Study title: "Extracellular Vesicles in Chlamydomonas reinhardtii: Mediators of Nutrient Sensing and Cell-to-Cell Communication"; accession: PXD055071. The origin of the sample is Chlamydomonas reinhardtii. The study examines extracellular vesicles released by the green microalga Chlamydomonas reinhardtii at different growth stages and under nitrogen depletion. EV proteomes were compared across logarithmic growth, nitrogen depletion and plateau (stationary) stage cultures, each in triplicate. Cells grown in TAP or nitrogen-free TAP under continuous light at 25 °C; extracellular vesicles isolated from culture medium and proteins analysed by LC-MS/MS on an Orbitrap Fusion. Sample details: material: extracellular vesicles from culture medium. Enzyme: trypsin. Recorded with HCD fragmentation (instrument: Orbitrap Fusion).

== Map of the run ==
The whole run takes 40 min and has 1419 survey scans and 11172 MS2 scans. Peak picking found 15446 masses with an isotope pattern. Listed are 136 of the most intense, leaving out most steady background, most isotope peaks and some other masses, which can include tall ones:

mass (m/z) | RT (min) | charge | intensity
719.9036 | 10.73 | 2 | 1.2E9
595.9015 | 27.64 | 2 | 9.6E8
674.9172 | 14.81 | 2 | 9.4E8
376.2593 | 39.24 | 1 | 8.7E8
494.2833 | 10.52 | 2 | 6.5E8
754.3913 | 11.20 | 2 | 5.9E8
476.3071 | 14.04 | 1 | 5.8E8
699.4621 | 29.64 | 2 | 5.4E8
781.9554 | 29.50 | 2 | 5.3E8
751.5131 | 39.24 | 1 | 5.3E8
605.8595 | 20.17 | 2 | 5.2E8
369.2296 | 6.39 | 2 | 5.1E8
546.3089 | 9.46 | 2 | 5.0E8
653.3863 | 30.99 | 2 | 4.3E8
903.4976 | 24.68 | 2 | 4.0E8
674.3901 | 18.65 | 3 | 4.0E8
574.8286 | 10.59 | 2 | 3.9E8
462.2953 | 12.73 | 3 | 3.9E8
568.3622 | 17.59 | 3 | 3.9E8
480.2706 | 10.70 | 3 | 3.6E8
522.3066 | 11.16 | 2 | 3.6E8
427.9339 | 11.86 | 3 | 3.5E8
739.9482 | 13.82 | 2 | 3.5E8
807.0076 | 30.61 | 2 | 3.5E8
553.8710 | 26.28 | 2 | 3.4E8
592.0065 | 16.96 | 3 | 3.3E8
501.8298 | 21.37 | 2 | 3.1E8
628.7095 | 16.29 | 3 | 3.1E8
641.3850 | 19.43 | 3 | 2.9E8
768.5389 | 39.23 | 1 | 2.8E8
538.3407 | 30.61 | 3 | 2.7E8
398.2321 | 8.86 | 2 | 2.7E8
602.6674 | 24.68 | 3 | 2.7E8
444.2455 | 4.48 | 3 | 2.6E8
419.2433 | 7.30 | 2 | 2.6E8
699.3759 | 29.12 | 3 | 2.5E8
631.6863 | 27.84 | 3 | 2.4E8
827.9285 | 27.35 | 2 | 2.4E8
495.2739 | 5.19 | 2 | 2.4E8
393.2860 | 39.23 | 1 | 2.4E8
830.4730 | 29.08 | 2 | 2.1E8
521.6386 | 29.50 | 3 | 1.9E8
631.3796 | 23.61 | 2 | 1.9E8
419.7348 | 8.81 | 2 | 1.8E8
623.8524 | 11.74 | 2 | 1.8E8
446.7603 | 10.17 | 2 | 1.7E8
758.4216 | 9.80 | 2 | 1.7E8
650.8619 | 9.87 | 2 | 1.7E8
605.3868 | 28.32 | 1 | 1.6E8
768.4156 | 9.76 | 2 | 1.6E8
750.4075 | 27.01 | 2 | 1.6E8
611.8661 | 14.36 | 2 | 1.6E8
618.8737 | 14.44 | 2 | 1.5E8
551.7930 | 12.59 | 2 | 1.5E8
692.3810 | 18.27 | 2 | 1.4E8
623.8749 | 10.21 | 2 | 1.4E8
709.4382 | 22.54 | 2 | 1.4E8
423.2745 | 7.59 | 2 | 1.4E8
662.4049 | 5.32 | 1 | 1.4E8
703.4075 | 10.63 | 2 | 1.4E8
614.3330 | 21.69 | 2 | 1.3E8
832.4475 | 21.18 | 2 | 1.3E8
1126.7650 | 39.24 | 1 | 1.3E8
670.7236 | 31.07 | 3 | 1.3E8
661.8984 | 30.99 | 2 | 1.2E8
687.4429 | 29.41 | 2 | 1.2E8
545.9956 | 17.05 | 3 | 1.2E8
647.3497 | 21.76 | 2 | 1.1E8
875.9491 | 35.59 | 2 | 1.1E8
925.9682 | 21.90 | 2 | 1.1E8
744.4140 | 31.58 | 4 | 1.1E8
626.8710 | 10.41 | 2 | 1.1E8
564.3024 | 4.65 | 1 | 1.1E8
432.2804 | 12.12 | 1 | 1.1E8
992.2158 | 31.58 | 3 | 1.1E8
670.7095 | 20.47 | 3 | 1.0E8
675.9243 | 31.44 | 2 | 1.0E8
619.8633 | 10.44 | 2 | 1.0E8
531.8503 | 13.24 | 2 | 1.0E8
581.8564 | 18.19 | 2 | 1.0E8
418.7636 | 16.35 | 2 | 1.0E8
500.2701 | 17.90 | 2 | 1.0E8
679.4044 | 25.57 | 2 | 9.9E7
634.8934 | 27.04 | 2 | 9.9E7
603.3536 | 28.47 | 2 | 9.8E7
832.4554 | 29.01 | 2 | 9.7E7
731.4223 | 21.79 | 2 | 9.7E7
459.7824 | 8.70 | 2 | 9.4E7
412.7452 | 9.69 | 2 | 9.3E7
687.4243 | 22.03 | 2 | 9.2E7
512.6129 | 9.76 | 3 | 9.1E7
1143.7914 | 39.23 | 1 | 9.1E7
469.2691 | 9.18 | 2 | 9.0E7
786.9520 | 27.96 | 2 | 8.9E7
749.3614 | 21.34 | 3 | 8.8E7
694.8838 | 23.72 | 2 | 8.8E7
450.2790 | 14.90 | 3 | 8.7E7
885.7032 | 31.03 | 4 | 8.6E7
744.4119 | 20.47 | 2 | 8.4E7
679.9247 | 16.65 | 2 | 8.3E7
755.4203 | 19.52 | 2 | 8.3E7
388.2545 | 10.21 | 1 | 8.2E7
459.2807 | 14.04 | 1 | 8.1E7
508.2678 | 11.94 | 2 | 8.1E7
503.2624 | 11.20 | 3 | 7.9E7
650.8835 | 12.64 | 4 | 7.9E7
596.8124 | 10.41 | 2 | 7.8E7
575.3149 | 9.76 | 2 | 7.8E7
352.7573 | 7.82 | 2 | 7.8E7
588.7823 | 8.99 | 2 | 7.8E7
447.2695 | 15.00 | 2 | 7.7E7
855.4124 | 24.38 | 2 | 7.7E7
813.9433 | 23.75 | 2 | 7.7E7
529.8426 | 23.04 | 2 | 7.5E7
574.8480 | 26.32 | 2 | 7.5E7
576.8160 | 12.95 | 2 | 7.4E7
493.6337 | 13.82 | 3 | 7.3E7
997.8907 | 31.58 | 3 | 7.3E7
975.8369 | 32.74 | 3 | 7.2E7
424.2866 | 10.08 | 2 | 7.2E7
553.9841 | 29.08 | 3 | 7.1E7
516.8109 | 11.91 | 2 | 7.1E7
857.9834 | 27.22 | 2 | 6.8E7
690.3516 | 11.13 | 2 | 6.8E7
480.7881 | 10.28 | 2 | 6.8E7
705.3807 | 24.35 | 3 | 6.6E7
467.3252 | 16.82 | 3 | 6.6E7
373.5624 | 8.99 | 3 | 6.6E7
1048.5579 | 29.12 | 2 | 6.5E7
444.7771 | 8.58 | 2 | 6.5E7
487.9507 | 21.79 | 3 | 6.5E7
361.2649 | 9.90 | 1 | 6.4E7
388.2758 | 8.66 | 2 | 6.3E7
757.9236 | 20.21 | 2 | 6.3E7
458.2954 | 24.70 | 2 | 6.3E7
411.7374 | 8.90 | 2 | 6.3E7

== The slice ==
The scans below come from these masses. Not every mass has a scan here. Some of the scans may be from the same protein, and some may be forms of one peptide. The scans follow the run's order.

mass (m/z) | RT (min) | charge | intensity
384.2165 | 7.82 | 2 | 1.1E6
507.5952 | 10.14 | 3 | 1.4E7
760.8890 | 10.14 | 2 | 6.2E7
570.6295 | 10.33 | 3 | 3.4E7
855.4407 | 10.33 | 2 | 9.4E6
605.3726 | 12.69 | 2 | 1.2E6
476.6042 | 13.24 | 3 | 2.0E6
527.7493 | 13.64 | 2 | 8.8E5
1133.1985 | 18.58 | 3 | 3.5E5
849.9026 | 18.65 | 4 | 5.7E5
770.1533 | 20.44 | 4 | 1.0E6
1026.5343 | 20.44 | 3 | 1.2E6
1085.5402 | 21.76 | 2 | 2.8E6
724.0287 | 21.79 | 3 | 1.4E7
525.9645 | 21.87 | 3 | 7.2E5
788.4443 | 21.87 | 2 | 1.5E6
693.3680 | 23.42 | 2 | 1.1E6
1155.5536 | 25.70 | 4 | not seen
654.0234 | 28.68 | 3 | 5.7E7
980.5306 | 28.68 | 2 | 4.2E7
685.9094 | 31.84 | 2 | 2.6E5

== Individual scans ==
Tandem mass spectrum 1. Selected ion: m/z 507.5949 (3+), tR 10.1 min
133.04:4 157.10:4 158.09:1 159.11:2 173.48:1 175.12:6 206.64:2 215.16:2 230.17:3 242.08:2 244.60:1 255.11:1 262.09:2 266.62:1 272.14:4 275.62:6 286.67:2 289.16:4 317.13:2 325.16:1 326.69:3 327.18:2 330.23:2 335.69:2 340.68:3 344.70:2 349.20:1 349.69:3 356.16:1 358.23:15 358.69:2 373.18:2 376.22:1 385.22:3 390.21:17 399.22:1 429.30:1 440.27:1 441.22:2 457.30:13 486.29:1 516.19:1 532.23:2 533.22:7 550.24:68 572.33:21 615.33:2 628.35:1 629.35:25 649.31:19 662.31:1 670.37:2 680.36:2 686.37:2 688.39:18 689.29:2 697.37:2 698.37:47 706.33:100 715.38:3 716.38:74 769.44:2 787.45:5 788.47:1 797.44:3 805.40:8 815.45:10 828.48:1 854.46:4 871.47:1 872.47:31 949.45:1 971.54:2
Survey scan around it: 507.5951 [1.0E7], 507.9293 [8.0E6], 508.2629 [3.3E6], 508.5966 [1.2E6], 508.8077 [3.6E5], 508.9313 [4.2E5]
Explained peaks:
* 175.12 = y1 +R
* 289.16 = y2 +N
* 390.21 = y3 +T
* 550.24 = y4 +C[Carbamidomethyl]
* 275.62 = y4++
* 649.31 = y5 +V
* 325.16 = y5++
* 706.33 = y6 +G
* 805.40 = y7 +V
* 949.45 = y9 +GS
* 358.23 = b1 +[TMT6plex]-Q
* 457.30 = b2 +V
* 572.33 = b3 +D
* 629.35 = b4 +G
* 716.38 = b5 +S
* 815.45 = b6 +V
* 872.47 = b7 +G
* 971.54 = b8 +V
* 158.09 = y1-NH3
* 272.14 = y2-NH3
* 373.18 = y3-NH3
* 532.23 = y4-H2O
* 533.22 = y4-NH3
* 266.62 = y4-H2O++
* 440.27 = b2-NH3
* 698.37 = b5-H2O
* 797.44 = b6-H2O
* 854.46 = b7-H2O
* 330.23 = a1
* 429.30 = a2
* 688.39 = a5
* 787.45 = a6
* 157.10 = int VG
* 262.09 = int C[Carbamidomethyl]T
* 317.13 = int GVC[Carbamidomethyl]
* 133.04 = imm(C(cam))
* 230.17 = cleaved tag
Candidate: [TMT6plex]-QVDGSVGVC[Carbamidomethyl]TNR, 99%
Source protein: Kazal-like domain-containing protein (CHLRE_14g632450v5, A0A2K3CYT0)

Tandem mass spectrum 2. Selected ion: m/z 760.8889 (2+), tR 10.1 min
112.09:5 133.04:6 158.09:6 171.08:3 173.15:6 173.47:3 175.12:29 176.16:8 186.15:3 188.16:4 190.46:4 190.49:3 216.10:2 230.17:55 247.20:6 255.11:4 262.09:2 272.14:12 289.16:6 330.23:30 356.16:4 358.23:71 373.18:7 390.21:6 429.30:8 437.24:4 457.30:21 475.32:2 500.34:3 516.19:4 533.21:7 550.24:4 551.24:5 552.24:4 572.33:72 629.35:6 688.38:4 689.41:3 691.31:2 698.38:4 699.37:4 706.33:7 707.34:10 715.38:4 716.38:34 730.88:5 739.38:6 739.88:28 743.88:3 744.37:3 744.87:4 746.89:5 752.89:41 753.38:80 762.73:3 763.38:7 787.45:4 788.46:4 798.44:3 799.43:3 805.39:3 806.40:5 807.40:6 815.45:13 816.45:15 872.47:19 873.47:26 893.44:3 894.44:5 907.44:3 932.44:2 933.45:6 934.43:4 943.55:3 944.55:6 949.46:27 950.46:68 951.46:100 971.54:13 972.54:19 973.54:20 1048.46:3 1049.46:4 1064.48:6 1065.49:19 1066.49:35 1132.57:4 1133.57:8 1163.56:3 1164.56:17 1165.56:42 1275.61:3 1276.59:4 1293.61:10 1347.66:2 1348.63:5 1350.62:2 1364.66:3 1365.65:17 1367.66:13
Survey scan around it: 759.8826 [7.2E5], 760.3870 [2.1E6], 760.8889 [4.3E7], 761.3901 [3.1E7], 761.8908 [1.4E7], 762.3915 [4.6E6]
Same neutral mass as scan 1, in a different charge state and at about the same time. Recurring here: that scan's b8, y1, y2, y3, y4, y6, y7 and y9.
Explained peaks:
* 175.12 = y1 +R
* 289.16 = y2 +N
* 390.21 = y3 +T
* 550.24 = y4 +C[Carbamidomethyl]
* 706.33 = y6 +GV
* 805.39 = y7 +V
* 949.46 = y9 +GS
* 1064.48 = y10 +D
* 1163.56 = y11 +V
* 358.23 = b1 +[TMT6plex]-Q
* 457.30 = b2 +V
* 572.33 = b3 +D
* 629.35 = b4 +G
* 716.38 = b5 +S
* 815.45 = b6 +V
* 872.47 = b7 +G
* 971.54 = b8 +V
* 158.09 = y1-NH3
* 272.14 = y2-NH3
* 373.18 = y3-NH3
* 533.21 = y4-NH3
* 698.38 = b5-H2O
* 330.23 = a1
* 429.30 = a2
* 688.38 = a5
* 787.45 = a6
* 112.09 = imm(R-NH3)
* 133.04 = imm(C(cam))
* 230.17 = cleaved tag
Candidate: [TMT6plex]-QVDGSVGVC[Carbamidomethyl]TNR, 99%
Source protein: Kazal-like domain-containing protein (CHLRE_14g632450v5, A0A2K3CYT0)

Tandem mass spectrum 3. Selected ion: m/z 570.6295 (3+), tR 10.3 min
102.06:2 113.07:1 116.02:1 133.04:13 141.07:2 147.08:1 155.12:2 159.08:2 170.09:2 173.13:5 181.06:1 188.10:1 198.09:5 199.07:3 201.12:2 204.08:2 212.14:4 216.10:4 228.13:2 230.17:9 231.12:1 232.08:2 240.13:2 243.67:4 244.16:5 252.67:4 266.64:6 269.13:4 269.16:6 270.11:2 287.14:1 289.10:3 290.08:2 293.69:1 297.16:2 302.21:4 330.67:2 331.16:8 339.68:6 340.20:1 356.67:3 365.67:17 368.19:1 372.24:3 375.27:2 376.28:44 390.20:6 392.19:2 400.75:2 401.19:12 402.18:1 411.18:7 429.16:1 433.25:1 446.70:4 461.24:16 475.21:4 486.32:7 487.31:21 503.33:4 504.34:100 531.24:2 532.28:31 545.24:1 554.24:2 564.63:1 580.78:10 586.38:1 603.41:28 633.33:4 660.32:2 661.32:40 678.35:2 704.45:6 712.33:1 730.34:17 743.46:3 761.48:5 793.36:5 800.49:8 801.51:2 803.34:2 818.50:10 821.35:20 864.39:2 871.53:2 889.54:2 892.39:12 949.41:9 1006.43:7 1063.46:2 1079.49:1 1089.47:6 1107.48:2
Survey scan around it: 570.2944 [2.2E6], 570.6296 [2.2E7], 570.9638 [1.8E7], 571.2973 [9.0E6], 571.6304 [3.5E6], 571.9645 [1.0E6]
Explained peaks:
* 376.28 = y1 +K[TMT6plex]
* 504.34 = y2 +Q
* 252.67 = y2++
* 603.41 = y3 +V
* 302.21 = y3++
* 704.45 = y4 +T
* 761.48 = y5 +G
* 818.50 = y6 +G
* 889.54 = y7 +A
* 390.20 = b1 +[TMT6plex]-C[Carbamidomethyl]
* 461.24 = b2 +A
* 532.28 = b3 +A
* 661.32 = b4 +E
* 821.35 = b5 +C[Carbamidomethyl]
* 892.39 = b6 +A
* 949.41 = b7 +G
* 1006.43 = b8 +G
* 1107.48 = b9 +T
* 486.32 = y2-H2O
* 487.31 = y2-NH3
* 244.16 = y2-NH3++
* 586.38 = y3-NH3
* 293.69 = y3-NH3++
* 743.46 = y5-H2O
* 372.24 = y5-H2O++
* 800.49 = y6-H2O
* 400.75 = y6-H2O++
* 871.53 = y7-H2O
* 803.34 = b5-H2O
* 1089.47 = b9-H2O
* 433.25 = a2
* 633.33 = a4
* 793.36 = a5
* 864.39 = a6
* 1079.49 = a9
* 564.63 = precursor-H2O+++
* 141.07 = int GT-H2O
* 159.08 = int GT
* 173.13 = int TV-CO
* 198.09 = int GGT-H2O
* 201.12 = int TV
* 204.08 = int C[Carbamidomethyl]A-CO
* 216.10 = int GGT
* 228.13 = int VQ
* 232.08 = int C[Carbamidomethyl]A
* 287.14 = int AGGT
* 289.10 = int C[Carbamidomethyl]AG
* 290.08 = int EC[Carbamidomethyl]
* 102.06 = imm(E)
* 133.04 = imm(C(cam))
* 230.17 = cleaved tag
Candidate: [TMT6plex]-C[Carbamidomethyl]AAEC[Carbamidomethyl]AGGTVQK[TMT6plex], 99%
Source protein: Kazal-like domain-containing protein (CHLRE_14g632450v5, A0A2K3CYT0)

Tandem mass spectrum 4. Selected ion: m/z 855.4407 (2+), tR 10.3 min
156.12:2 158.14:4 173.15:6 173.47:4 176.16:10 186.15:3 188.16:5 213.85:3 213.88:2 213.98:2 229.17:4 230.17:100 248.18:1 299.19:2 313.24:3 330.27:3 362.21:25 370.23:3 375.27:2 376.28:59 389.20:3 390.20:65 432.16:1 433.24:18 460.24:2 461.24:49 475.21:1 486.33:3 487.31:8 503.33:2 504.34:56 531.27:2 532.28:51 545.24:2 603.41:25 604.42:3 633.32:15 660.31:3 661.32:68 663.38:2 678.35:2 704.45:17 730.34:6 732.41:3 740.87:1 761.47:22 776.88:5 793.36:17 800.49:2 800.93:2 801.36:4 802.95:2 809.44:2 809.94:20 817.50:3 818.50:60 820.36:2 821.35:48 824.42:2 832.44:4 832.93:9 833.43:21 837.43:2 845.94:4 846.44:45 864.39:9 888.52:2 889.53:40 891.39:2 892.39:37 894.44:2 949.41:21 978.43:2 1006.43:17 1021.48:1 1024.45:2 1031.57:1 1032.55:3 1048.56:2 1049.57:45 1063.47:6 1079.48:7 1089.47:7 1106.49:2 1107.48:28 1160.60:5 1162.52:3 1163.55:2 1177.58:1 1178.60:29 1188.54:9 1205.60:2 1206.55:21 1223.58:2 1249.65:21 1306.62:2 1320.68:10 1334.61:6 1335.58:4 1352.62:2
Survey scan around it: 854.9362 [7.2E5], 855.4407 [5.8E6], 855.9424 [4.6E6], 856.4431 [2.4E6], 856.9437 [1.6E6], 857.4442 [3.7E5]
Same neutral mass as scan 3, at another charge and at about the same time. The peaks in common include that scan's b9, y1, y2, y3, y4, y5, y6 and y7.
Explained peaks:
* 376.28 = y1 +K[TMT6plex]
* 504.34 = y2 +Q
* 603.41 = y3 +V
* 704.45 = y4 +T
* 761.47 = y5 +G
* 818.50 = y6 +G
* 889.53 = y7 +A
* 1049.57 = y8 +C[Carbamidomethyl]
* 1178.60 = y9 +E
* 1249.65 = y10 +A
* 1320.68 = y11 +A
* 390.20 = b1 +[TMT6plex]-C[Carbamidomethyl]
* 461.24 = b2 +A
* 532.28 = b3 +A
* 661.32 = b4 +E
* 821.35 = b5 +C[Carbamidomethyl]
* 892.39 = b6 +A
* 949.41 = b7 +G
* 1006.43 = b8 +G
* 1107.48 = b9 +T
* 1206.55 = b10 +V
* 1334.61 = b11 +Q
* 486.33 = y2-H2O
* 487.31 = y2-NH3
* 800.49 = y6-H2O
* 1160.60 = y9-H2O
* 1089.47 = b9-H2O
* 1188.54 = b10-H2O
* 362.21 = a1
* 433.24 = a2
* 633.32 = a4
* 793.36 = a5
* 864.39 = a6
* 978.43 = a8
* 1079.48 = a9
* 846.44 = precursor-H2O++
* 432.16 = int AAEC[Carbamidomethyl]
* 230.17 = cleaved tag
Candidate: [TMT6plex]-C[Carbamidomethyl]AAEC[Carbamidomethyl]AGGTVQK[TMT6plex], 99%
Source protein: Kazal-like domain-containing protein (CHLRE_14g632450v5, A0A2K3CYT0)

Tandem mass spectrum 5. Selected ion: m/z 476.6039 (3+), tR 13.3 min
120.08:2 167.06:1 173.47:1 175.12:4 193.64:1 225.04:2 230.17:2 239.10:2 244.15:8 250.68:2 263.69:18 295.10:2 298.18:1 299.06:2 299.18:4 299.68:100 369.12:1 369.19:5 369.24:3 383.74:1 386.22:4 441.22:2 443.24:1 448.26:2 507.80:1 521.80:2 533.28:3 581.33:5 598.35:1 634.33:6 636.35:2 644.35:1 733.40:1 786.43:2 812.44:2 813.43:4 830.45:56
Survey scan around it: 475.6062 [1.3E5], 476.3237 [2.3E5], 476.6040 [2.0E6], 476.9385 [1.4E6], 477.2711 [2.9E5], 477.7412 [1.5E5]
Explained peaks:
* 175.12 = y1 +R
* 386.22 = y3 +PN
* 533.28 = y4 +F
* 634.33 = y5 +T
* 733.40 = y6 +V
* 830.45 = y7 +P
* 193.64 = b1++ +[TMT6plex]-R
* 598.35 = b3 +PD
* 299.68 = b3++
* 448.26 = b6++ +PVT
* 521.80 = b7++ +F
* 369.19 = y3-NH3
* 812.44 = y7-H2O
* 813.43 = y7-NH3
* 581.33 = b3-NH3
* 298.18 = int PVT
* 120.08 = imm(F)
* 230.17 = cleaved tag
Candidate: [TMT6plex]-RPDPVTFPNR, 99%
Source protein: Kazal-like domain-containing protein (CHLRE_14g632450v5, A0A2K3CYT0)

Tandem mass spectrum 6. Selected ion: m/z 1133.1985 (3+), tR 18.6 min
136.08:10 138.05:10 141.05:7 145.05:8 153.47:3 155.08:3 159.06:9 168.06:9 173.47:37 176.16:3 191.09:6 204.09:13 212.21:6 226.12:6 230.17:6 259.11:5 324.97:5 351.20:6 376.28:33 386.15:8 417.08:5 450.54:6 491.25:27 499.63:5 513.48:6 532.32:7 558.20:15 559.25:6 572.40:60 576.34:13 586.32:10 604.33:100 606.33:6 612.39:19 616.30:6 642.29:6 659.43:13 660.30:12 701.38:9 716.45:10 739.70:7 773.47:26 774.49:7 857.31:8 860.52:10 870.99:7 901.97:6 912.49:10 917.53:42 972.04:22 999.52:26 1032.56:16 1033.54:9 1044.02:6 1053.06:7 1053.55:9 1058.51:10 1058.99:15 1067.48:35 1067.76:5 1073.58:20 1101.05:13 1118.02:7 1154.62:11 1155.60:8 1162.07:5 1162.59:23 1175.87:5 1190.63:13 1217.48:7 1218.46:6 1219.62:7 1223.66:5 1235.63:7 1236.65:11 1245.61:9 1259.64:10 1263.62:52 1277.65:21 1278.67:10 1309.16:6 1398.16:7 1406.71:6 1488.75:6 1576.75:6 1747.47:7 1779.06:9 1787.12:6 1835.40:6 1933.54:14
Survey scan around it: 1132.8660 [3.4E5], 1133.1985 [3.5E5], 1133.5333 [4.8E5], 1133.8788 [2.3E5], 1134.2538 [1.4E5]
Explained peaks:
* 376.28 = y1 +K[TMT6plex]
* 572.40 = y3 +PV
* 659.43 = y4 +S
* 716.45 = y5 +G
* 773.47 = y6 +G
* 860.52 = y7 +S
* 917.53 = y8 +G
* 1032.56 = y9 +D
* 1190.63 = y11 +GT
* 1277.65 = y12 +S
* 1576.75 = y16
* 1067.48 = y22++
* 1118.02 = y23++ +T
* 491.25 = b2 +[TMT6plex]-C[Carbamidomethyl]T
* 604.33 = b3 +L
* 701.38 = b4 +P
* 912.49 = b7 +PGG
* 999.52 = b8 +S
* 1162.59 = b9 +Y
* 1263.62 = b10 +T
* 1488.75 = b13 +PGA
* 1259.64 = y12-H2O
* 1058.99 = y22-NH3++
* 586.32 = b3-H2O
* 1245.61 = b10-H2O
* 576.34 = a3
* 1235.63 = a10
* 155.08 = int PG
* 226.12 = int PGA
* 386.15 = int PGAC[Carbamidomethyl]
* 558.20 = int PGAC[Carbamidomethyl]GD
* 559.25 = int PPGGSY
* 136.08 = imm(Y)
* 230.17 = cleaved tag
* 1236.65 = a10 iso1
Candidate: [TMT6plex]-C[Carbamidomethyl]TLPPGGSYTPGAC[Carbamidomethyl]GDGGGQSGTDGSGGSPVK[TMT6plex] selected as M+1, 95%
Source protein: Kazal-like domain-containing protein (CHLRE_14g632450v5, A0A2K3CYT0)

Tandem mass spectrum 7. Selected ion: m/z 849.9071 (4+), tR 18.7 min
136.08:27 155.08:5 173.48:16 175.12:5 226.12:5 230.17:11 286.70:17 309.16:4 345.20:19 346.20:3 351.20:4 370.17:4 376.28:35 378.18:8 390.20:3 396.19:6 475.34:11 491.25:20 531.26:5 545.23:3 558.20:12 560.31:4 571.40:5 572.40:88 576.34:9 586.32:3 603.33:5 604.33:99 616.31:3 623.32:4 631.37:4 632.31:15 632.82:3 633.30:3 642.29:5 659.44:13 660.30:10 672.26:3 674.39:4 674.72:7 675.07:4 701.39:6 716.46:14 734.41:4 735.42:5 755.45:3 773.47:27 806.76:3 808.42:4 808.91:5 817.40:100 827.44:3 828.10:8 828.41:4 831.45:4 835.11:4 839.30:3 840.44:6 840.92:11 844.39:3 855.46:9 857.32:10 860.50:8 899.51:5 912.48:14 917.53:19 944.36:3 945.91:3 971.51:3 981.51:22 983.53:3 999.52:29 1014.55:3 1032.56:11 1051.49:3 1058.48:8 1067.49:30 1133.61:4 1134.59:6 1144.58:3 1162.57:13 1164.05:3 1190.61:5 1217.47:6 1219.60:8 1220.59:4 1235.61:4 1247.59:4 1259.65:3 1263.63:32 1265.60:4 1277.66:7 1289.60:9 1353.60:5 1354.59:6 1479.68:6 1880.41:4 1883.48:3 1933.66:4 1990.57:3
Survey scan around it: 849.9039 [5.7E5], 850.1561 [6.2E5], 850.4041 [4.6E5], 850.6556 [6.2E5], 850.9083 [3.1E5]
Explained peaks:
* 376.28 = y1 +K[TMT6plex]
* 475.34 = y2 +V
* 572.40 = y3 +P
* 286.70 = y3++
* 659.44 = y4 +S
* 716.46 = y5 +G
* 773.47 = y6 +G
* 860.50 = y7 +S
* 917.53 = y8 +G
* 1032.56 = y9 +D
* 1133.61 = y10 +T
* 1277.66 = y12 +SG
* 1067.49 = y22++
* 390.20 = b1 +[TMT6plex]-C[Carbamidomethyl]
* 491.25 = b2 +T
* 604.33 = b3 +L
* 701.39 = b4 +P
* 855.46 = b6 +PG
* 912.48 = b7 +G
* 999.52 = b8 +S
* 1162.57 = b9 +Y
* 1263.63 = b10 +T
* 1014.55 = y9-H2O
* 1259.65 = y12-H2O
* 1058.48 = y22-H2O++
* 586.32 = b3-H2O
* 981.51 = b8-H2O
* 1144.58 = b9-H2O
* 576.34 = a3
* 1134.59 = a9
* 155.08 = int PG
* 226.12 = int PGA
* 309.16 = int PPGG
* 396.19 = int PPGGS
* 558.20 = int PGAC[Carbamidomethyl]GD
* 136.08 = imm(Y)
* 230.17 = cleaved tag
Candidate: [TMT6plex]-C[Carbamidomethyl]TLPPGGSYTPGAC[Carbamidomethyl]GDGGGQSGTDGSGGSPVK[TMT6plex], 90%
Source protein: Kazal-like domain-containing protein (CHLRE_14g632450v5, A0A2K3CYT0)

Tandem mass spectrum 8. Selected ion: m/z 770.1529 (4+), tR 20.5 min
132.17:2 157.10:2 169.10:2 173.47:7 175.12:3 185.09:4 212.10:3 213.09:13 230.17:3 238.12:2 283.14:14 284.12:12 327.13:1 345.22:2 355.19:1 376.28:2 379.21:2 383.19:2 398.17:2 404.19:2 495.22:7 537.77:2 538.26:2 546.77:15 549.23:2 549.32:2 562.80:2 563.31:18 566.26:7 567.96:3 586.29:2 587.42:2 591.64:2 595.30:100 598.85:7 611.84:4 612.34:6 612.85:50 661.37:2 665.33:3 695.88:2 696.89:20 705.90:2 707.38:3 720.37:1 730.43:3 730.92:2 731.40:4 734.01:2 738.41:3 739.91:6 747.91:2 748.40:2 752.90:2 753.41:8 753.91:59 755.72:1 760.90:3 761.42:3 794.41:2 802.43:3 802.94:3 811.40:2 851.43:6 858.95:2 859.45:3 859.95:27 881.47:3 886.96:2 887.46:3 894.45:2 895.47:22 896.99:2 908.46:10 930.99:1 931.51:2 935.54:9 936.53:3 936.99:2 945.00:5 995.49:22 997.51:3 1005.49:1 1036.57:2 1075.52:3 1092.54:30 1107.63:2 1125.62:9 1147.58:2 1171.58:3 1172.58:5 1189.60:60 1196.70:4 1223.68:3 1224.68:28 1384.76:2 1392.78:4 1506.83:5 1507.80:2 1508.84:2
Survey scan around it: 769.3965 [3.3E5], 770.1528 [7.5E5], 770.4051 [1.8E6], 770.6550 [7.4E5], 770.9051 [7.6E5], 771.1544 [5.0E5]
Explained peaks:
* 175.12 = y1 +R
* 379.21 = y3 +FG
* 707.38 = y6 +TQV
* 794.41 = y7 +S
* 851.43 = y8 +G
* 908.46 = y9 +G
* 995.49 = y10 +S
* 1092.54 = y11 +P
* 546.77 = y11++
* 1189.60 = y12 +P
* 595.30 = y12++
* 587.42 = b1 +[TMT6plex]-K[TMT6plex]
* 1125.62 = b5
* 563.31 = b5++
* 1224.68 = b6 +V
* 612.85 = b6++
* 661.37 = b7++ +P
* 1392.78 = b8 +A
* 696.89 = b8++
* 1506.83 = b9 +N
* 753.91 = b9++
* 802.43 = b10++ +P
* 859.95 = b11++ +D
* 895.47 = b12++ +A
* 945.00 = b13++ +V
* 1075.52 = y11-NH3
* 537.77 = y11-H2O++
* 538.26 = y11-NH3++
* 1171.58 = y12-H2O
* 586.29 = y12-H2O++
* 886.96 = b12-NH3++
* 157.10 = int PS-CO
* 169.10 = int PA
* 185.09 = int PS
* 212.10 = int NP
* 213.09 = int PD
* 283.14 = int PAN
* 284.12 = int PDA
* 327.13 = int NPD
* 383.19 = int PDAV
* 398.17 = int ANPD
* 495.22 = int PANPD
* 566.26 = int PANPDA
* 230.17 = cleaved tag
* 802.94 = b10++ iso1
* 887.46 = b12-NH3++ iso1
Candidate: [TMT6plex]-K[TMT6plex]YSC[Carbamidomethyl]QVPANPDAVPPSGGSTQVFGR, 99%
Source protein: Kazal-like domain-containing protein (CHLRE_14g632450v5, A0A2K3CYT0)

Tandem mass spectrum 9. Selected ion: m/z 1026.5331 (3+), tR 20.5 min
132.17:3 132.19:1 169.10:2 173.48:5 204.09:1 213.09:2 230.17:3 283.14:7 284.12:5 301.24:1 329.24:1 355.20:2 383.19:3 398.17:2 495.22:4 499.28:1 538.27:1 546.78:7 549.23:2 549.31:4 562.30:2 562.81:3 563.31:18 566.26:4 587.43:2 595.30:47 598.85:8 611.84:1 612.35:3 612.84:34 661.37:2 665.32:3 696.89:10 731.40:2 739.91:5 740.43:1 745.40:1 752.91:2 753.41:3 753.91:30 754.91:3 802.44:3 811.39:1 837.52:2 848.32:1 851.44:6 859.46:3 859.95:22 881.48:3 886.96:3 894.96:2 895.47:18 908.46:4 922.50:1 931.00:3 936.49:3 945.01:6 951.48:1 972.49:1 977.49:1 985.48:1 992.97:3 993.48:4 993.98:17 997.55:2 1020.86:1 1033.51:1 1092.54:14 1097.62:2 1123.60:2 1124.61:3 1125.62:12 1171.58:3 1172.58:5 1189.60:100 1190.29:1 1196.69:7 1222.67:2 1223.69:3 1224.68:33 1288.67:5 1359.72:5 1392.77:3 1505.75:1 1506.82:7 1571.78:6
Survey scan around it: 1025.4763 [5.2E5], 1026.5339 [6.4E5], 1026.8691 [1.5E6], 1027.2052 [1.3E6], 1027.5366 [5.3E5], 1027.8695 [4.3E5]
Same neutral mass as scan 8, in a different charge state and at about the same time. Shared peaks include that scan's b12++, b13++, y8, y9, y11, y11++, y12 and y12++.
Explained peaks:
* 851.44 = y8
* 908.46 = y9 +G
* 1092.54 = y11 +PS
* 546.78 = y11++
* 1189.60 = y12 +P
* 595.30 = y12++
* 1288.67 = y13 +V
* 1359.72 = y14 +A
* 1571.78 = y16 +PD
* 587.43 = b1 +[TMT6plex]-K[TMT6plex]
* 837.52 = b3 +YS
* 997.55 = b4 +C[Carbamidomethyl]
* 499.28 = b4++
* 1125.62 = b5 +Q
* 563.31 = b5++
* 1224.68 = b6 +V
* 612.84 = b6++
* 661.37 = b7++ +P
* 1392.77 = b8 +A
* 696.89 = b8++
* 1506.82 = b9 +N
* 753.91 = b9++
* 802.44 = b10++ +P
* 859.95 = b11++ +D
* 895.47 = b12++ +A
* 945.01 = b13++ +V
* 977.49 = y10-H2O
* 538.27 = y11-NH3++
* 1171.58 = y12-H2O
* 1172.58 = y12-NH3
* 745.40 = b9-NH3++
* 886.96 = b12-NH3++
* 936.49 = b13-NH3++
* 1097.62 = a5
* 1196.69 = a6
* 1020.86 = precursor-NH3+++
* 169.10 = int PA
* 213.09 = int PD
* 283.14 = int PAN
* 284.12 = int PDA
* 383.19 = int PDAV
* 398.17 = int ANPD
* 495.22 = int PANPD
* 566.26 = int PANPDA
* 230.17 = cleaved tag
Candidate: [TMT6plex]-K[TMT6plex]YSC[Carbamidomethyl]QVPANPDAVPPSGGSTQVFGR, 99%
Source protein: Kazal-like domain-containing protein (CHLRE_14g632450v5, A0A2K3CYT0)

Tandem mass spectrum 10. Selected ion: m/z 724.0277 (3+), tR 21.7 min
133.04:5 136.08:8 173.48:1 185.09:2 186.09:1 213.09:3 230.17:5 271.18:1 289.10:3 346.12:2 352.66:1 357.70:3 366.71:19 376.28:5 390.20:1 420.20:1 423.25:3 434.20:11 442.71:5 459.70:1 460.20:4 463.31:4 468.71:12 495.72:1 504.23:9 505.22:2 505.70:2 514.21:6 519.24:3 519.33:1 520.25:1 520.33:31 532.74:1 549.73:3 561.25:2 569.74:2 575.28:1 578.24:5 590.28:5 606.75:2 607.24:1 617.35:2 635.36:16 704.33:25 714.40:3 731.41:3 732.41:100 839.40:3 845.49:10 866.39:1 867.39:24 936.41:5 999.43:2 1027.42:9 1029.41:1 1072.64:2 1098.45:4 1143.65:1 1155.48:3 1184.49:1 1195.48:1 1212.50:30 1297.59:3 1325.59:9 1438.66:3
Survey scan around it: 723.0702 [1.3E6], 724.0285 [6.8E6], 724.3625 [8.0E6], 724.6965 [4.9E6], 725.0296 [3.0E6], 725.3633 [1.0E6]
Explained peaks:
* 376.28 = y1 +K[TMT6plex]
* 463.31 = y2 +S
* 520.33 = y3 +G
* 635.36 = y4 +D
* 732.41 = y5 +P
* 366.71 = y5++
* 845.49 = y6 +L
* 423.25 = y6++
* 1143.65 = y10
* 390.20 = b1 +[TMT6plex]-C[Carbamidomethyl]
* 519.24 = b2 +E
* 590.28 = b3 +A
* 704.33 = b4 +N
* 867.39 = b5 +Y
* 1027.42 = b6 +C[Carbamidomethyl]
* 1098.45 = b7 +A
* 1155.48 = b8 +G
* 1212.50 = b9 +G
* 1325.59 = b10 +L
* 1438.66 = b11 +L
* 617.35 = y4-H2O
* 714.40 = y5-H2O
* 357.70 = y5-H2O++
* 1195.48 = b9-NH3
* 839.40 = a5
* 999.43 = a6
* 1297.59 = a10
* 185.09 = int PD-CO
* 186.09 = int AN
* 213.09 = int PD
* 289.10 = int C[Carbamidomethyl]AG
* 346.12 = int C[Carbamidomethyl]AGG
* 133.04 = imm(C(cam))
* 136.08 = imm(Y)
* 230.17 = cleaved tag
Candidate: [TMT6plex]-C[Carbamidomethyl]EANYC[Carbamidomethyl]AGGLLPDGSK[TMT6plex], 99%
Source protein: Kazal-like domain-containing protein (CHLRE_14g632450v5, A0A2K3CYT0)

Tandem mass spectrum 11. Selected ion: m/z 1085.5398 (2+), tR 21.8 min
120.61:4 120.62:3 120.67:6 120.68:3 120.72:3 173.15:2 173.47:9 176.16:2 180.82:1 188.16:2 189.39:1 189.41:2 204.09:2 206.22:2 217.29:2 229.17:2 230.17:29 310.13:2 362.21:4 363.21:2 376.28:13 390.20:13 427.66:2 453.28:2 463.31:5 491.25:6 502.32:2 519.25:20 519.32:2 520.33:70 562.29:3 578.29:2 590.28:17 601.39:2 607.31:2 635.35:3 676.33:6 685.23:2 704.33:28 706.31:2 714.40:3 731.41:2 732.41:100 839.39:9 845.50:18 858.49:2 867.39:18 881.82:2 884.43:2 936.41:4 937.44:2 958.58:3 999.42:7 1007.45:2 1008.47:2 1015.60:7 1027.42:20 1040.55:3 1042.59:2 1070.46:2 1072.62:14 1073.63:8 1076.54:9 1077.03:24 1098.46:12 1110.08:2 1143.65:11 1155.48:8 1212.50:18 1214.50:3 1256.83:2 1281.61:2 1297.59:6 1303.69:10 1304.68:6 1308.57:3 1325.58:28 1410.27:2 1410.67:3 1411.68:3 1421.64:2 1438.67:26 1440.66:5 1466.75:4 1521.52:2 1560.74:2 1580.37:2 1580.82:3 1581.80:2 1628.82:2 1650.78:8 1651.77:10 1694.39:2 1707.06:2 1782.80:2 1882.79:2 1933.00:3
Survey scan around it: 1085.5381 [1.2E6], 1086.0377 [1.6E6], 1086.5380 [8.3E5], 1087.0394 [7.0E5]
Same neutral mass as scan 10, in a different charge state and at about the same time. Recurring here: scan 10's b11, y1, y2, y3, y4, y5, y6 and y10.
Explained peaks:
* 376.28 = y1 +K[TMT6plex]
* 463.31 = y2 +S
* 520.33 = y3 +G
* 635.35 = y4 +D
* 732.41 = y5 +P
* 845.50 = y6 +L
* 958.58 = y7 +L
* 1015.60 = y8 +G
* 1072.62 = y9 +G
* 1143.65 = y10 +A
* 1303.69 = y11 +C[Carbamidomethyl]
* 1466.75 = y12 +Y
* 390.20 = b1 +[TMT6plex]-C[Carbamidomethyl]
* 519.25 = b2 +E
* 590.28 = b3 +A
* 704.33 = b4 +N
* 867.39 = b5 +Y
* 1027.42 = b6 +C[Carbamidomethyl]
* 1098.46 = b7 +A
* 1155.48 = b8 +G
* 1212.50 = b9 +G
* 1325.58 = b10 +L
* 1438.67 = b11 +L
* 502.32 = y3-H2O
* 714.40 = y5-H2O
* 1308.57 = b10-NH3
* 1421.64 = b11-NH3
* 362.21 = a1
* 491.25 = a2
* 562.29 = a3
* 676.33 = a4
* 839.39 = a5
* 999.42 = a6
* 1070.46 = a7
* 1297.59 = a10
* 1410.67 = a11
* 1076.54 = precursor-H2O++
* 1077.03 = precursor-NH3++
* 230.17 = cleaved tag
* 1411.68 = a11 iso1
Candidate: [TMT6plex]-C[Carbamidomethyl]EANYC[Carbamidomethyl]AGGLLPDGSK[TMT6plex], 99%
Source protein: Kazal-like domain-containing protein (CHLRE_14g632450v5, A0A2K3CYT0)

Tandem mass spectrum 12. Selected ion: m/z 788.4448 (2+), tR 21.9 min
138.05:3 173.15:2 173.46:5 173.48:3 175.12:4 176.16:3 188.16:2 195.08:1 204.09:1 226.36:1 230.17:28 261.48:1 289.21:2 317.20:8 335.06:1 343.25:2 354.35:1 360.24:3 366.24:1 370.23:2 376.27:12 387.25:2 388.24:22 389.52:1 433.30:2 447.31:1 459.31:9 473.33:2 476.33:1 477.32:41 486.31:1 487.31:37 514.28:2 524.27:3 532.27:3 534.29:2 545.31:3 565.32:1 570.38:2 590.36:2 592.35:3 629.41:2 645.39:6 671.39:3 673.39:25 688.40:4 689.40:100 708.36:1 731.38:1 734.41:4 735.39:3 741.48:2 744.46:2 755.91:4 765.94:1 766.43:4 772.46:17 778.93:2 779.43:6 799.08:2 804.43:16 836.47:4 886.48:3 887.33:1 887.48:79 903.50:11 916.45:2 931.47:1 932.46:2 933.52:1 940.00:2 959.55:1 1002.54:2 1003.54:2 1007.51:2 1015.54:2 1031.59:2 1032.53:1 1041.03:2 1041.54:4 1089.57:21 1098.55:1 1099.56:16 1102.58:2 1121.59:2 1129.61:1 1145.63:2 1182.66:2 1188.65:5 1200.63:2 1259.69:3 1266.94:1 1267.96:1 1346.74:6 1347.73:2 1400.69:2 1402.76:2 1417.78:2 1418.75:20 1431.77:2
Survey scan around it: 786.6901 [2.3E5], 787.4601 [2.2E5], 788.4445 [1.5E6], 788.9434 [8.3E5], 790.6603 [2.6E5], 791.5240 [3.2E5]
Explained peaks:
* 376.27 = y1 +K[TMT6plex]
* 477.32 = y2 +T
* 592.35 = y3 +D
* 689.40 = y4 +P
* 804.43 = y5 +D
* 903.50 = y6 +V
* 1089.57 = y7 +W
* 1188.65 = y8 +V
* 1259.69 = y9 +A
* 317.20 = b1 +[TMT6plex]-S
* 388.24 = b2 +A
* 487.31 = b3 +V
* 673.39 = b4 +W
* 772.46 = b5 +V
* 887.48 = b6 +D
* 1099.56 = b8 +PD
* 671.39 = y4-H2O
* 886.48 = y6-NH3
* 370.23 = b2-H2O
* 289.21 = a1
* 360.24 = a2
* 459.31 = a3
* 645.39 = a4
* 744.46 = a5
* 779.43 = precursor-H2O++
* 230.17 = cleaved tag
Candidate: [TMT6plex]-SAVWVDPDTK[TMT6plex], 99%
Source protein: Kazal-like domain-containing protein (CHLRE_14g632450v5, A0A2K3CYT0)

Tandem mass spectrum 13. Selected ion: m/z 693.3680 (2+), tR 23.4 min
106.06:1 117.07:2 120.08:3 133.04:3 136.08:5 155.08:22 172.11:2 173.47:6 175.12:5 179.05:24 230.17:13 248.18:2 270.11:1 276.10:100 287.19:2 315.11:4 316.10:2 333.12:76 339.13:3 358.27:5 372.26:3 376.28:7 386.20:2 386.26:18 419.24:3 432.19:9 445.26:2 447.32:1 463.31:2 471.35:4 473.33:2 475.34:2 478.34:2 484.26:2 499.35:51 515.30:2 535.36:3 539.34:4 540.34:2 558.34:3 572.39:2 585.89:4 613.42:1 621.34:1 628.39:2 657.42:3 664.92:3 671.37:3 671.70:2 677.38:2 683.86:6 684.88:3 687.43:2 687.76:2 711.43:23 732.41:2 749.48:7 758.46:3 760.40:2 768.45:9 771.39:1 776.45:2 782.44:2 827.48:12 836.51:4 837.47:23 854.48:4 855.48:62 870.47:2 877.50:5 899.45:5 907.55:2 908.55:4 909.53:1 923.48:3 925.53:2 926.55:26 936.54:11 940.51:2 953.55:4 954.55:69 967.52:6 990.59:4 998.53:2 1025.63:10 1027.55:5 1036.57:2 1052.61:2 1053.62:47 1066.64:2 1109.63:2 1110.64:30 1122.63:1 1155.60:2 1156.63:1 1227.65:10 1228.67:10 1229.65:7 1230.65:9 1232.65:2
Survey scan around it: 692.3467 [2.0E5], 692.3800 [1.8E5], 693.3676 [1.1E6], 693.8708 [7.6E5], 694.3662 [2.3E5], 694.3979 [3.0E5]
Explained peaks:
* 179.05 = y1 +C[Carbamidomethyl]
* 276.10 = y2 +P
* 333.12 = y3 +G
* 432.19 = y4 +V
* 287.19 = b1 +[TMT6plex]-G
* 386.26 = b2 +V
* 499.35 = b3 +L
* 711.43 = b5 +PD
* 768.45 = b6 +G
* 855.48 = b7 +S
* 954.55 = b8 +V
* 1053.62 = b9 +V
* 1110.64 = b10 +G
* 315.11 = y3-H2O
* 837.47 = b7-H2O
* 936.54 = b8-H2O
* 471.35 = a3
* 827.48 = a7
* 926.55 = a8
* 155.08 = int GP
* 270.11 = int PDG
* 133.04 = imm(C(cam))
* 230.17 = cleaved tag
Candidate: [TMT6plex]-GVLPDGSVVGPC[Carbamidomethyl], 99%
Source protein: Kazal-like domain-containing protein (CHLRE_14g632450v5, A0A2K3CYT0)

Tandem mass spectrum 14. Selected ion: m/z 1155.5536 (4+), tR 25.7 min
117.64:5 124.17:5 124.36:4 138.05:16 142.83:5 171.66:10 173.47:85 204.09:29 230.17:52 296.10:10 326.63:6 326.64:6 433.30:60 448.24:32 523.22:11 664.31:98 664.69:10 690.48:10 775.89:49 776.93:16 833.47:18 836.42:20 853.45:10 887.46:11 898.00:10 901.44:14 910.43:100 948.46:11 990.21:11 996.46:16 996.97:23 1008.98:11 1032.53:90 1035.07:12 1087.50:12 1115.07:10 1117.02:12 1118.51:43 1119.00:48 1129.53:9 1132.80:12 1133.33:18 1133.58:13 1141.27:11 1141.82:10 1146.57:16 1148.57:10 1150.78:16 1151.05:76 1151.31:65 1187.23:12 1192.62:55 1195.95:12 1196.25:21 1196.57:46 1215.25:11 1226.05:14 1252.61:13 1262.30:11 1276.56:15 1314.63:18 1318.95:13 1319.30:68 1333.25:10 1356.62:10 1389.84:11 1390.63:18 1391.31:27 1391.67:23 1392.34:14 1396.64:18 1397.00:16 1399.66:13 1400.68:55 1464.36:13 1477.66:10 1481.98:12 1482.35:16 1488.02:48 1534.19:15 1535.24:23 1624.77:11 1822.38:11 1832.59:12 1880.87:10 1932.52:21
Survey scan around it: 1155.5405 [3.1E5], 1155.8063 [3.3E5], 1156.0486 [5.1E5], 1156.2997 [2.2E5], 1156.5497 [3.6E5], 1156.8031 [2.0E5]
Explained peaks:
* 433.30 = y2 +GK[TMT6plex]
* 836.42 = y6
* 1032.53 = y8 +PV
* 776.93 = y10++ +YK[TMT6plex]
* 833.47 = y11++ +L
* 898.00 = y12++ +E
* 1192.62 = y17++
* 1314.63 = y19++ +ED
* 1400.68 = y21++ +GD
* 1535.24 = y24++ +PGD
* 1319.30 = y31+++
* 1391.31 = y33+++ +TD
* 448.24 = b1 +[TMT6plex]-W[Dioxidation]
* 664.31 = b3 +TD
* 775.89 = b10++
* 910.43 = b13++ +PGD
* 996.46 = b15++ +GD
* 1118.51 = b17++ +ED
* 1276.56 = b20++ +GC[Carbamidomethyl]V
* 1477.66 = b23++ +C[Carbamidomethyl]IE
* 1534.19 = b24++ +L
* 1196.57 = b26+++ +YK[TMT6plex]
* 1391.67 = y21-H2O++
* 901.44 = b13-H2O++
* 1151.05 = precursor-H2O++++
* 1151.31 = precursor-NH3++++
* 230.17 = cleaved tag
* 996.97 = b15++ iso1
Candidate: [TMT6plex]-W[Dioxidation]TDGPC[Carbamidomethyl]GGTK[TMT6plex]PGDGDEDGC[Carbamidomethyl]VC[Carbamidomethyl]IELYK[TMT6plex]PVC[Carbamidomethyl]GADGK[TMT6plex], 40%; or none of these, 60%
Source protein: Kazal-like domain-containing protein (CHLRE_14g632450v5, A0A2K3CYT0), if the peptide is right

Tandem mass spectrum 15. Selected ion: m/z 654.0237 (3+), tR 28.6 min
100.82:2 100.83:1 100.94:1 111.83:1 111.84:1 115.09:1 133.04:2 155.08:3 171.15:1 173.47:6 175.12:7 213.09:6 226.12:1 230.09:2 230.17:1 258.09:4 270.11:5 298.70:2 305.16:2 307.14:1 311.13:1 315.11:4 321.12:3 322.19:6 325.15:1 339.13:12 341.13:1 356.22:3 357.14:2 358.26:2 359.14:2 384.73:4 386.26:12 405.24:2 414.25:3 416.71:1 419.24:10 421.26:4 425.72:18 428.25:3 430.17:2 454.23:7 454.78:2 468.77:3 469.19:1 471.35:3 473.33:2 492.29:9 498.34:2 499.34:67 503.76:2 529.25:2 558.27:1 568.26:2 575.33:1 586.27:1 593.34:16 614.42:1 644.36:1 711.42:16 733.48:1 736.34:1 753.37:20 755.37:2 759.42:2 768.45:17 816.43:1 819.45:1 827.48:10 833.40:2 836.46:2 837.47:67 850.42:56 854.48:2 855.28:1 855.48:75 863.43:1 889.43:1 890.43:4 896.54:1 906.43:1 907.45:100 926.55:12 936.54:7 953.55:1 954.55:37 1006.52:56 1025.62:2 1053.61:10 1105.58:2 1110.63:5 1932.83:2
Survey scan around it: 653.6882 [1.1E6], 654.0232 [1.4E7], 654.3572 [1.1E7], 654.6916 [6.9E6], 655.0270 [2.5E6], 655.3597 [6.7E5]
Against scan 13, this peptide measures about 574.33 Da heavier. Shared peaks include that scan's b2, b3, b5, b6, b7, b8, b9 and b10. Shifted by that mass: scan 13's y1 to 753.37 (y6 here), y2 to 850.42 (y7 here), y3 to 907.45 (y8 here), y4 to 1006.52 (y9 here).
Explained peaks:
* 175.12 = y1 +R
* 322.19 = y2 +F
* 421.26 = y3 +V
* 492.29 = y4 +A
* 593.34 = y5 +T
* 753.37 = y6 +C[Carbamidomethyl]
* 850.42 = y7 +P
* 425.72 = y7++
* 907.45 = y8 +G
* 454.23 = y8++
* 1006.52 = y9 +V
* 503.76 = y9++
* 1105.58 = y10 +V
* 386.26 = b2 +[TMT6plex]-GV
* 499.34 = b3 +L
* 711.42 = b5 +PD
* 768.45 = b6 +G
* 855.48 = b7 +S
* 954.55 = b8 +V
* 1053.61 = b9 +V
* 1110.63 = b10 +G
* 305.16 = y2-NH3
* 575.33 = y5-H2O
* 736.34 = y6-NH3
* 833.40 = y7-NH3
* 416.71 = y7-H2O++
* 889.43 = y8-H2O
* 890.43 = y8-NH3
* 837.47 = b7-H2O
* 936.54 = b8-H2O
* 358.26 = a2
* 471.35 = a3
* 827.48 = a7
* 926.55 = a8
* 1025.62 = a9
* 155.08 = int GP
* 213.09 = int PD
* 230.09 = int PC[Carbamidomethyl]-CO
* 258.09 = int PC[Carbamidomethyl]
* 270.11 = int PDG
* 315.11 = int GPC[Carbamidomethyl]
* 341.13 = int PC[Carbamidomethyl]T-H2O
* 357.14 = int PDGS
* 359.14 = int PC[Carbamidomethyl]T
* 430.17 = int PC[Carbamidomethyl]TA
* 529.25 = int PC[Carbamidomethyl]TAV
* 133.04 = imm(C(cam))
* 230.17 = cleaved tag
Candidate: [TMT6plex]-GVLPDGSVVGPC[Carbamidomethyl]TAVFR, 99%
Source protein: Kazal-like domain-containing protein (CHLRE_14g632450v5, A0A2K3CYT0)

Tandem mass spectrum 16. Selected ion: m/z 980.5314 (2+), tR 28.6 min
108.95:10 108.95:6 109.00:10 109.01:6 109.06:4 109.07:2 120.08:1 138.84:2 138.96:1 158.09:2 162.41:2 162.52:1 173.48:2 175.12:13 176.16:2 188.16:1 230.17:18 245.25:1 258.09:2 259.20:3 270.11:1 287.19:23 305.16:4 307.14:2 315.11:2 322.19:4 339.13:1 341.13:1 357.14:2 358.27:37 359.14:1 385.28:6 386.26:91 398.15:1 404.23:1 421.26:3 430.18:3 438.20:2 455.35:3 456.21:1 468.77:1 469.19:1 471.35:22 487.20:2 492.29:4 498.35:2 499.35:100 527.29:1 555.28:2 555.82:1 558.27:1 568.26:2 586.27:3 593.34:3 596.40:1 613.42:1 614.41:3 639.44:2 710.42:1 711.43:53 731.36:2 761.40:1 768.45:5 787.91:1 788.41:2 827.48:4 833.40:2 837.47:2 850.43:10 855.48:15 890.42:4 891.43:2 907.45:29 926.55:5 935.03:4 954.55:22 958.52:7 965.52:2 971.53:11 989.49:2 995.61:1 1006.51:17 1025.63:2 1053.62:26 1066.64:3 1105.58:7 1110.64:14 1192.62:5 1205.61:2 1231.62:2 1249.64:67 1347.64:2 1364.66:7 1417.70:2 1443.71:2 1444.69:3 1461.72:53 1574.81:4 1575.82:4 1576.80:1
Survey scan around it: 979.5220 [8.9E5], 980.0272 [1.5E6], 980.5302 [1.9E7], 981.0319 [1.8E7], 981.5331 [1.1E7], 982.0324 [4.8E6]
The same neutral mass as scan 15, in a different charge state and at about the same time. Recurring here: that scan's y2, y3, y4, y5, y7, y8, y9 and y10.
Explained peaks:
* 175.12 = y1 +R
* 322.19 = y2 +F
* 421.26 = y3 +V
* 492.29 = y4 +A
* 593.34 = y5 +T
* 850.43 = y7 +PC[Carbamidomethyl]
* 907.45 = y8 +G
* 1006.51 = y9 +V
* 1105.58 = y10 +V
* 1192.62 = y11 +S
* 1249.64 = y12 +G
* 1364.66 = y13 +D
* 1461.72 = y14 +P
* 731.36 = y14++
* 1574.81 = y15 +L
* 787.91 = y15++
* 287.19 = b1 +[TMT6plex]-G
* 386.26 = b2 +V
* 499.35 = b3 +L
* 596.40 = b4 +P
* 711.43 = b5 +D
* 768.45 = b6 +G
* 855.48 = b7 +S
* 954.55 = b8 +V
* 1053.62 = b9 +V
* 1110.64 = b10 +G
* 158.09 = y1-NH3
* 305.16 = y2-NH3
* 404.23 = y3-NH3
* 833.40 = y7-NH3
* 890.42 = y8-NH3
* 989.49 = y9-NH3
* 1231.62 = y12-H2O
* 1347.64 = y13-NH3
* 1443.71 = y14-H2O
* 1444.69 = y14-NH3
* 837.47 = b7-H2O
* 259.20 = a1
* 358.27 = a2
* 471.35 = a3
* 827.48 = a7
* 926.55 = a8
* 1025.63 = a9
* 971.53 = precursor-H2O++
* 258.09 = int PC[Carbamidomethyl]
* 270.11 = int PDG
* 315.11 = int GPC[Carbamidomethyl]
* 341.13 = int PC[Carbamidomethyl]T-H2O
* 357.14 = int PDGS
* 359.14 = int PC[Carbamidomethyl]T
* 430.18 = int PC[Carbamidomethyl]TA
* 456.21 = int PDGSV
* 555.28 = int PDGSVV
* 120.08 = imm(F)
* 230.17 = cleaved tag
* 788.41 = y15++ iso1
* 1575.82 = y15 iso1
Candidate: [TMT6plex]-GVLPDGSVVGPC[Carbamidomethyl]TAVFR, 99%
Source protein: Kazal-like domain-containing protein (CHLRE_14g632450v5, A0A2K3CYT0)

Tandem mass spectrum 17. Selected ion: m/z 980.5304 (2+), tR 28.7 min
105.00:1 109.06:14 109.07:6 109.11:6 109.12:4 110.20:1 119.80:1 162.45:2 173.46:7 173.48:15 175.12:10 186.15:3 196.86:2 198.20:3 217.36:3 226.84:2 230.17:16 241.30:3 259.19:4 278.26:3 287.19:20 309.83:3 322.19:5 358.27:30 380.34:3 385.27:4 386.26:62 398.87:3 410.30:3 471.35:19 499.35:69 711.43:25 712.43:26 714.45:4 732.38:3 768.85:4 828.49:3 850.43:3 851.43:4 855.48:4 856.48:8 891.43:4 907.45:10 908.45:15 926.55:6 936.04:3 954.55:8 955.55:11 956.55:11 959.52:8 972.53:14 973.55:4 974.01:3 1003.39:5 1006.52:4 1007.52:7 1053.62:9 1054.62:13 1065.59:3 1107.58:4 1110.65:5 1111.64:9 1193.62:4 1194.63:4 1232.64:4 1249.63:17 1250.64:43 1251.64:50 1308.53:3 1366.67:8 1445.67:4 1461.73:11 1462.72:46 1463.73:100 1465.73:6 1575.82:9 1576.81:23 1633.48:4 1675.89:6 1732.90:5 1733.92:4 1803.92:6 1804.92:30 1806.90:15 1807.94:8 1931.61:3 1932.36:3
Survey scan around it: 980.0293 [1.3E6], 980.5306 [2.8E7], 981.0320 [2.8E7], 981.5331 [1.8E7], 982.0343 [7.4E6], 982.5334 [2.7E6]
The same precursor as scan 16 and at about the same time. Recurring here: scan 16's b10, y1, y2, y7, y8, y9, y12 and y14.
Explained peaks:
* 175.12 = y1 +R
* 322.19 = y2 +F
* 850.43 = y7
* 907.45 = y8 +G
* 1006.52 = y9 +V
* 1249.63 = y12 +GSV
* 1461.73 = y14 +PD
* 287.19 = b1 +[TMT6plex]-G
* 386.26 = b2 +V
* 499.35 = b3 +L
* 711.43 = b5 +PD
* 855.48 = b7 +GS
* 954.55 = b8 +V
* 1053.62 = b9 +V
* 1110.65 = b10 +G
* 259.19 = a1
* 358.27 = a2
* 471.35 = a3
* 926.55 = a8
* 230.17 = cleaved tag
Candidate: [TMT6plex]-GVLPDGSVVGPC[Carbamidomethyl]TAVFR, 99%
Source protein: Kazal-like domain-containing protein (CHLRE_14g632450v5, A0A2K3CYT0)

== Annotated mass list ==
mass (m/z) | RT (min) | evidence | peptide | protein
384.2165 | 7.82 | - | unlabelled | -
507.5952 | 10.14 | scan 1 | [TMT6plex]-QVDGSVGVC[Carbamidomethyl]TNR | Kazal-like domain-containing protein (A0A2K3CYT0)
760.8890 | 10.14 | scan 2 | [TMT6plex]-QVDGSVGVC[Carbamidomethyl]TNR | Kazal-like domain-containing protein (A0A2K3CYT0)
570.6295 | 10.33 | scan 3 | [TMT6plex]-C[Carbamidomethyl]AAEC[Carbamidomethyl]AGGTVQK[TMT6plex] | Kazal-like domain-containing protein (A0A2K3CYT0)
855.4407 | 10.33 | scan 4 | [TMT6plex]-C[Carbamidomethyl]AAEC[Carbamidomethyl]AGGTVQK[TMT6plex] | Kazal-like domain-containing protein (A0A2K3CYT0)
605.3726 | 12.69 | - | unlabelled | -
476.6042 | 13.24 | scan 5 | [TMT6plex]-RPDPVTFPNR | Kazal-like domain-containing protein (A0A2K3CYT0)
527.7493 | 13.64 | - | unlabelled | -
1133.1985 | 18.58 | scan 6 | [TMT6plex]-C[Carbamidomethyl]TLPPGGSYTPGAC[Carbamidomethyl]GDGGGQSGTDGSGGSPVK[TMT6plex] selected as M+1 | Kazal-like domain-containing protein (A0A2K3CYT0)
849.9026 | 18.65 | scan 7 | [TMT6plex]-C[Carbamidomethyl]TLPPGGSYTPGAC[Carbamidomethyl]GDGGGQSGTDGSGGSPVK[TMT6plex] | Kazal-like domain-containing protein (A0A2K3CYT0)
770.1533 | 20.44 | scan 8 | [TMT6plex]-K[TMT6plex]YSC[Carbamidomethyl]QVPANPDAVPPSGGSTQVFGR | Kazal-like domain-containing protein (A0A2K3CYT0)
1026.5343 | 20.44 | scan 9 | [TMT6plex]-K[TMT6plex]YSC[Carbamidomethyl]QVPANPDAVPPSGGSTQVFGR | Kazal-like domain-containing protein (A0A2K3CYT0)
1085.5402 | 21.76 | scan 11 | [TMT6plex]-C[Carbamidomethyl]EANYC[Carbamidomethyl]AGGLLPDGSK[TMT6plex] | Kazal-like domain-containing protein (A0A2K3CYT0)
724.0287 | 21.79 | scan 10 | [TMT6plex]-C[Carbamidomethyl]EANYC[Carbamidomethyl]AGGLLPDGSK[TMT6plex] | Kazal-like domain-containing protein (A0A2K3CYT0)
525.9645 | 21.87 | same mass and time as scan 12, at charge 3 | [TMT6plex]-SAVWVDPDTK[TMT6plex] | Kazal-like domain-containing protein (A0A2K3CYT0)
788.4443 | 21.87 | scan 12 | [TMT6plex]-SAVWVDPDTK[TMT6plex] | Kazal-like domain-containing protein (A0A2K3CYT0)
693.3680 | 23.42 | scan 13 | [TMT6plex]-GVLPDGSVVGPC[Carbamidomethyl] | Kazal-like domain-containing protein (A0A2K3CYT0)
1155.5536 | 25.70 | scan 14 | [TMT6plex]-W[Dioxidation]TDGPC[Carbamidomethyl]GGTK[TMT6plex]PGDGDEDGC[Carbamidomethyl]VC[Carbamidomethyl]IELYK[TMT6plex]PVC[Carbamidomethyl]GADGK[TMT6plex] (only a guess) | Kazal-like domain-containing protein (A0A2K3CYT0), if the peptide is right
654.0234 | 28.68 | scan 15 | [TMT6plex]-GVLPDGSVVGPC[Carbamidomethyl]TAVFR | Kazal-like domain-containing protein (A0A2K3CYT0)
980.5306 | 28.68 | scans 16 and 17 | [TMT6plex]-GVLPDGSVVGPC[Carbamidomethyl]TAVFR | Kazal-like domain-containing protein (A0A2K3CYT0)
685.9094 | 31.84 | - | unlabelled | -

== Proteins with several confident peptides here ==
- Scans 1, 2, 3, 4, 5, 6, 7, 8, 9, 10, 11, 12, 13, 15, 16 and 17: 9 peptides of Kazal-like domain-containing protein (CHLRE_14g632450v5, A0A2K3CYT0). These scans cover residues 97-108, 353-362, 444-460, 591-606, 659-690, 946-967 and 1000-1024 of its 1054 residues. Scan 14 may belong here too.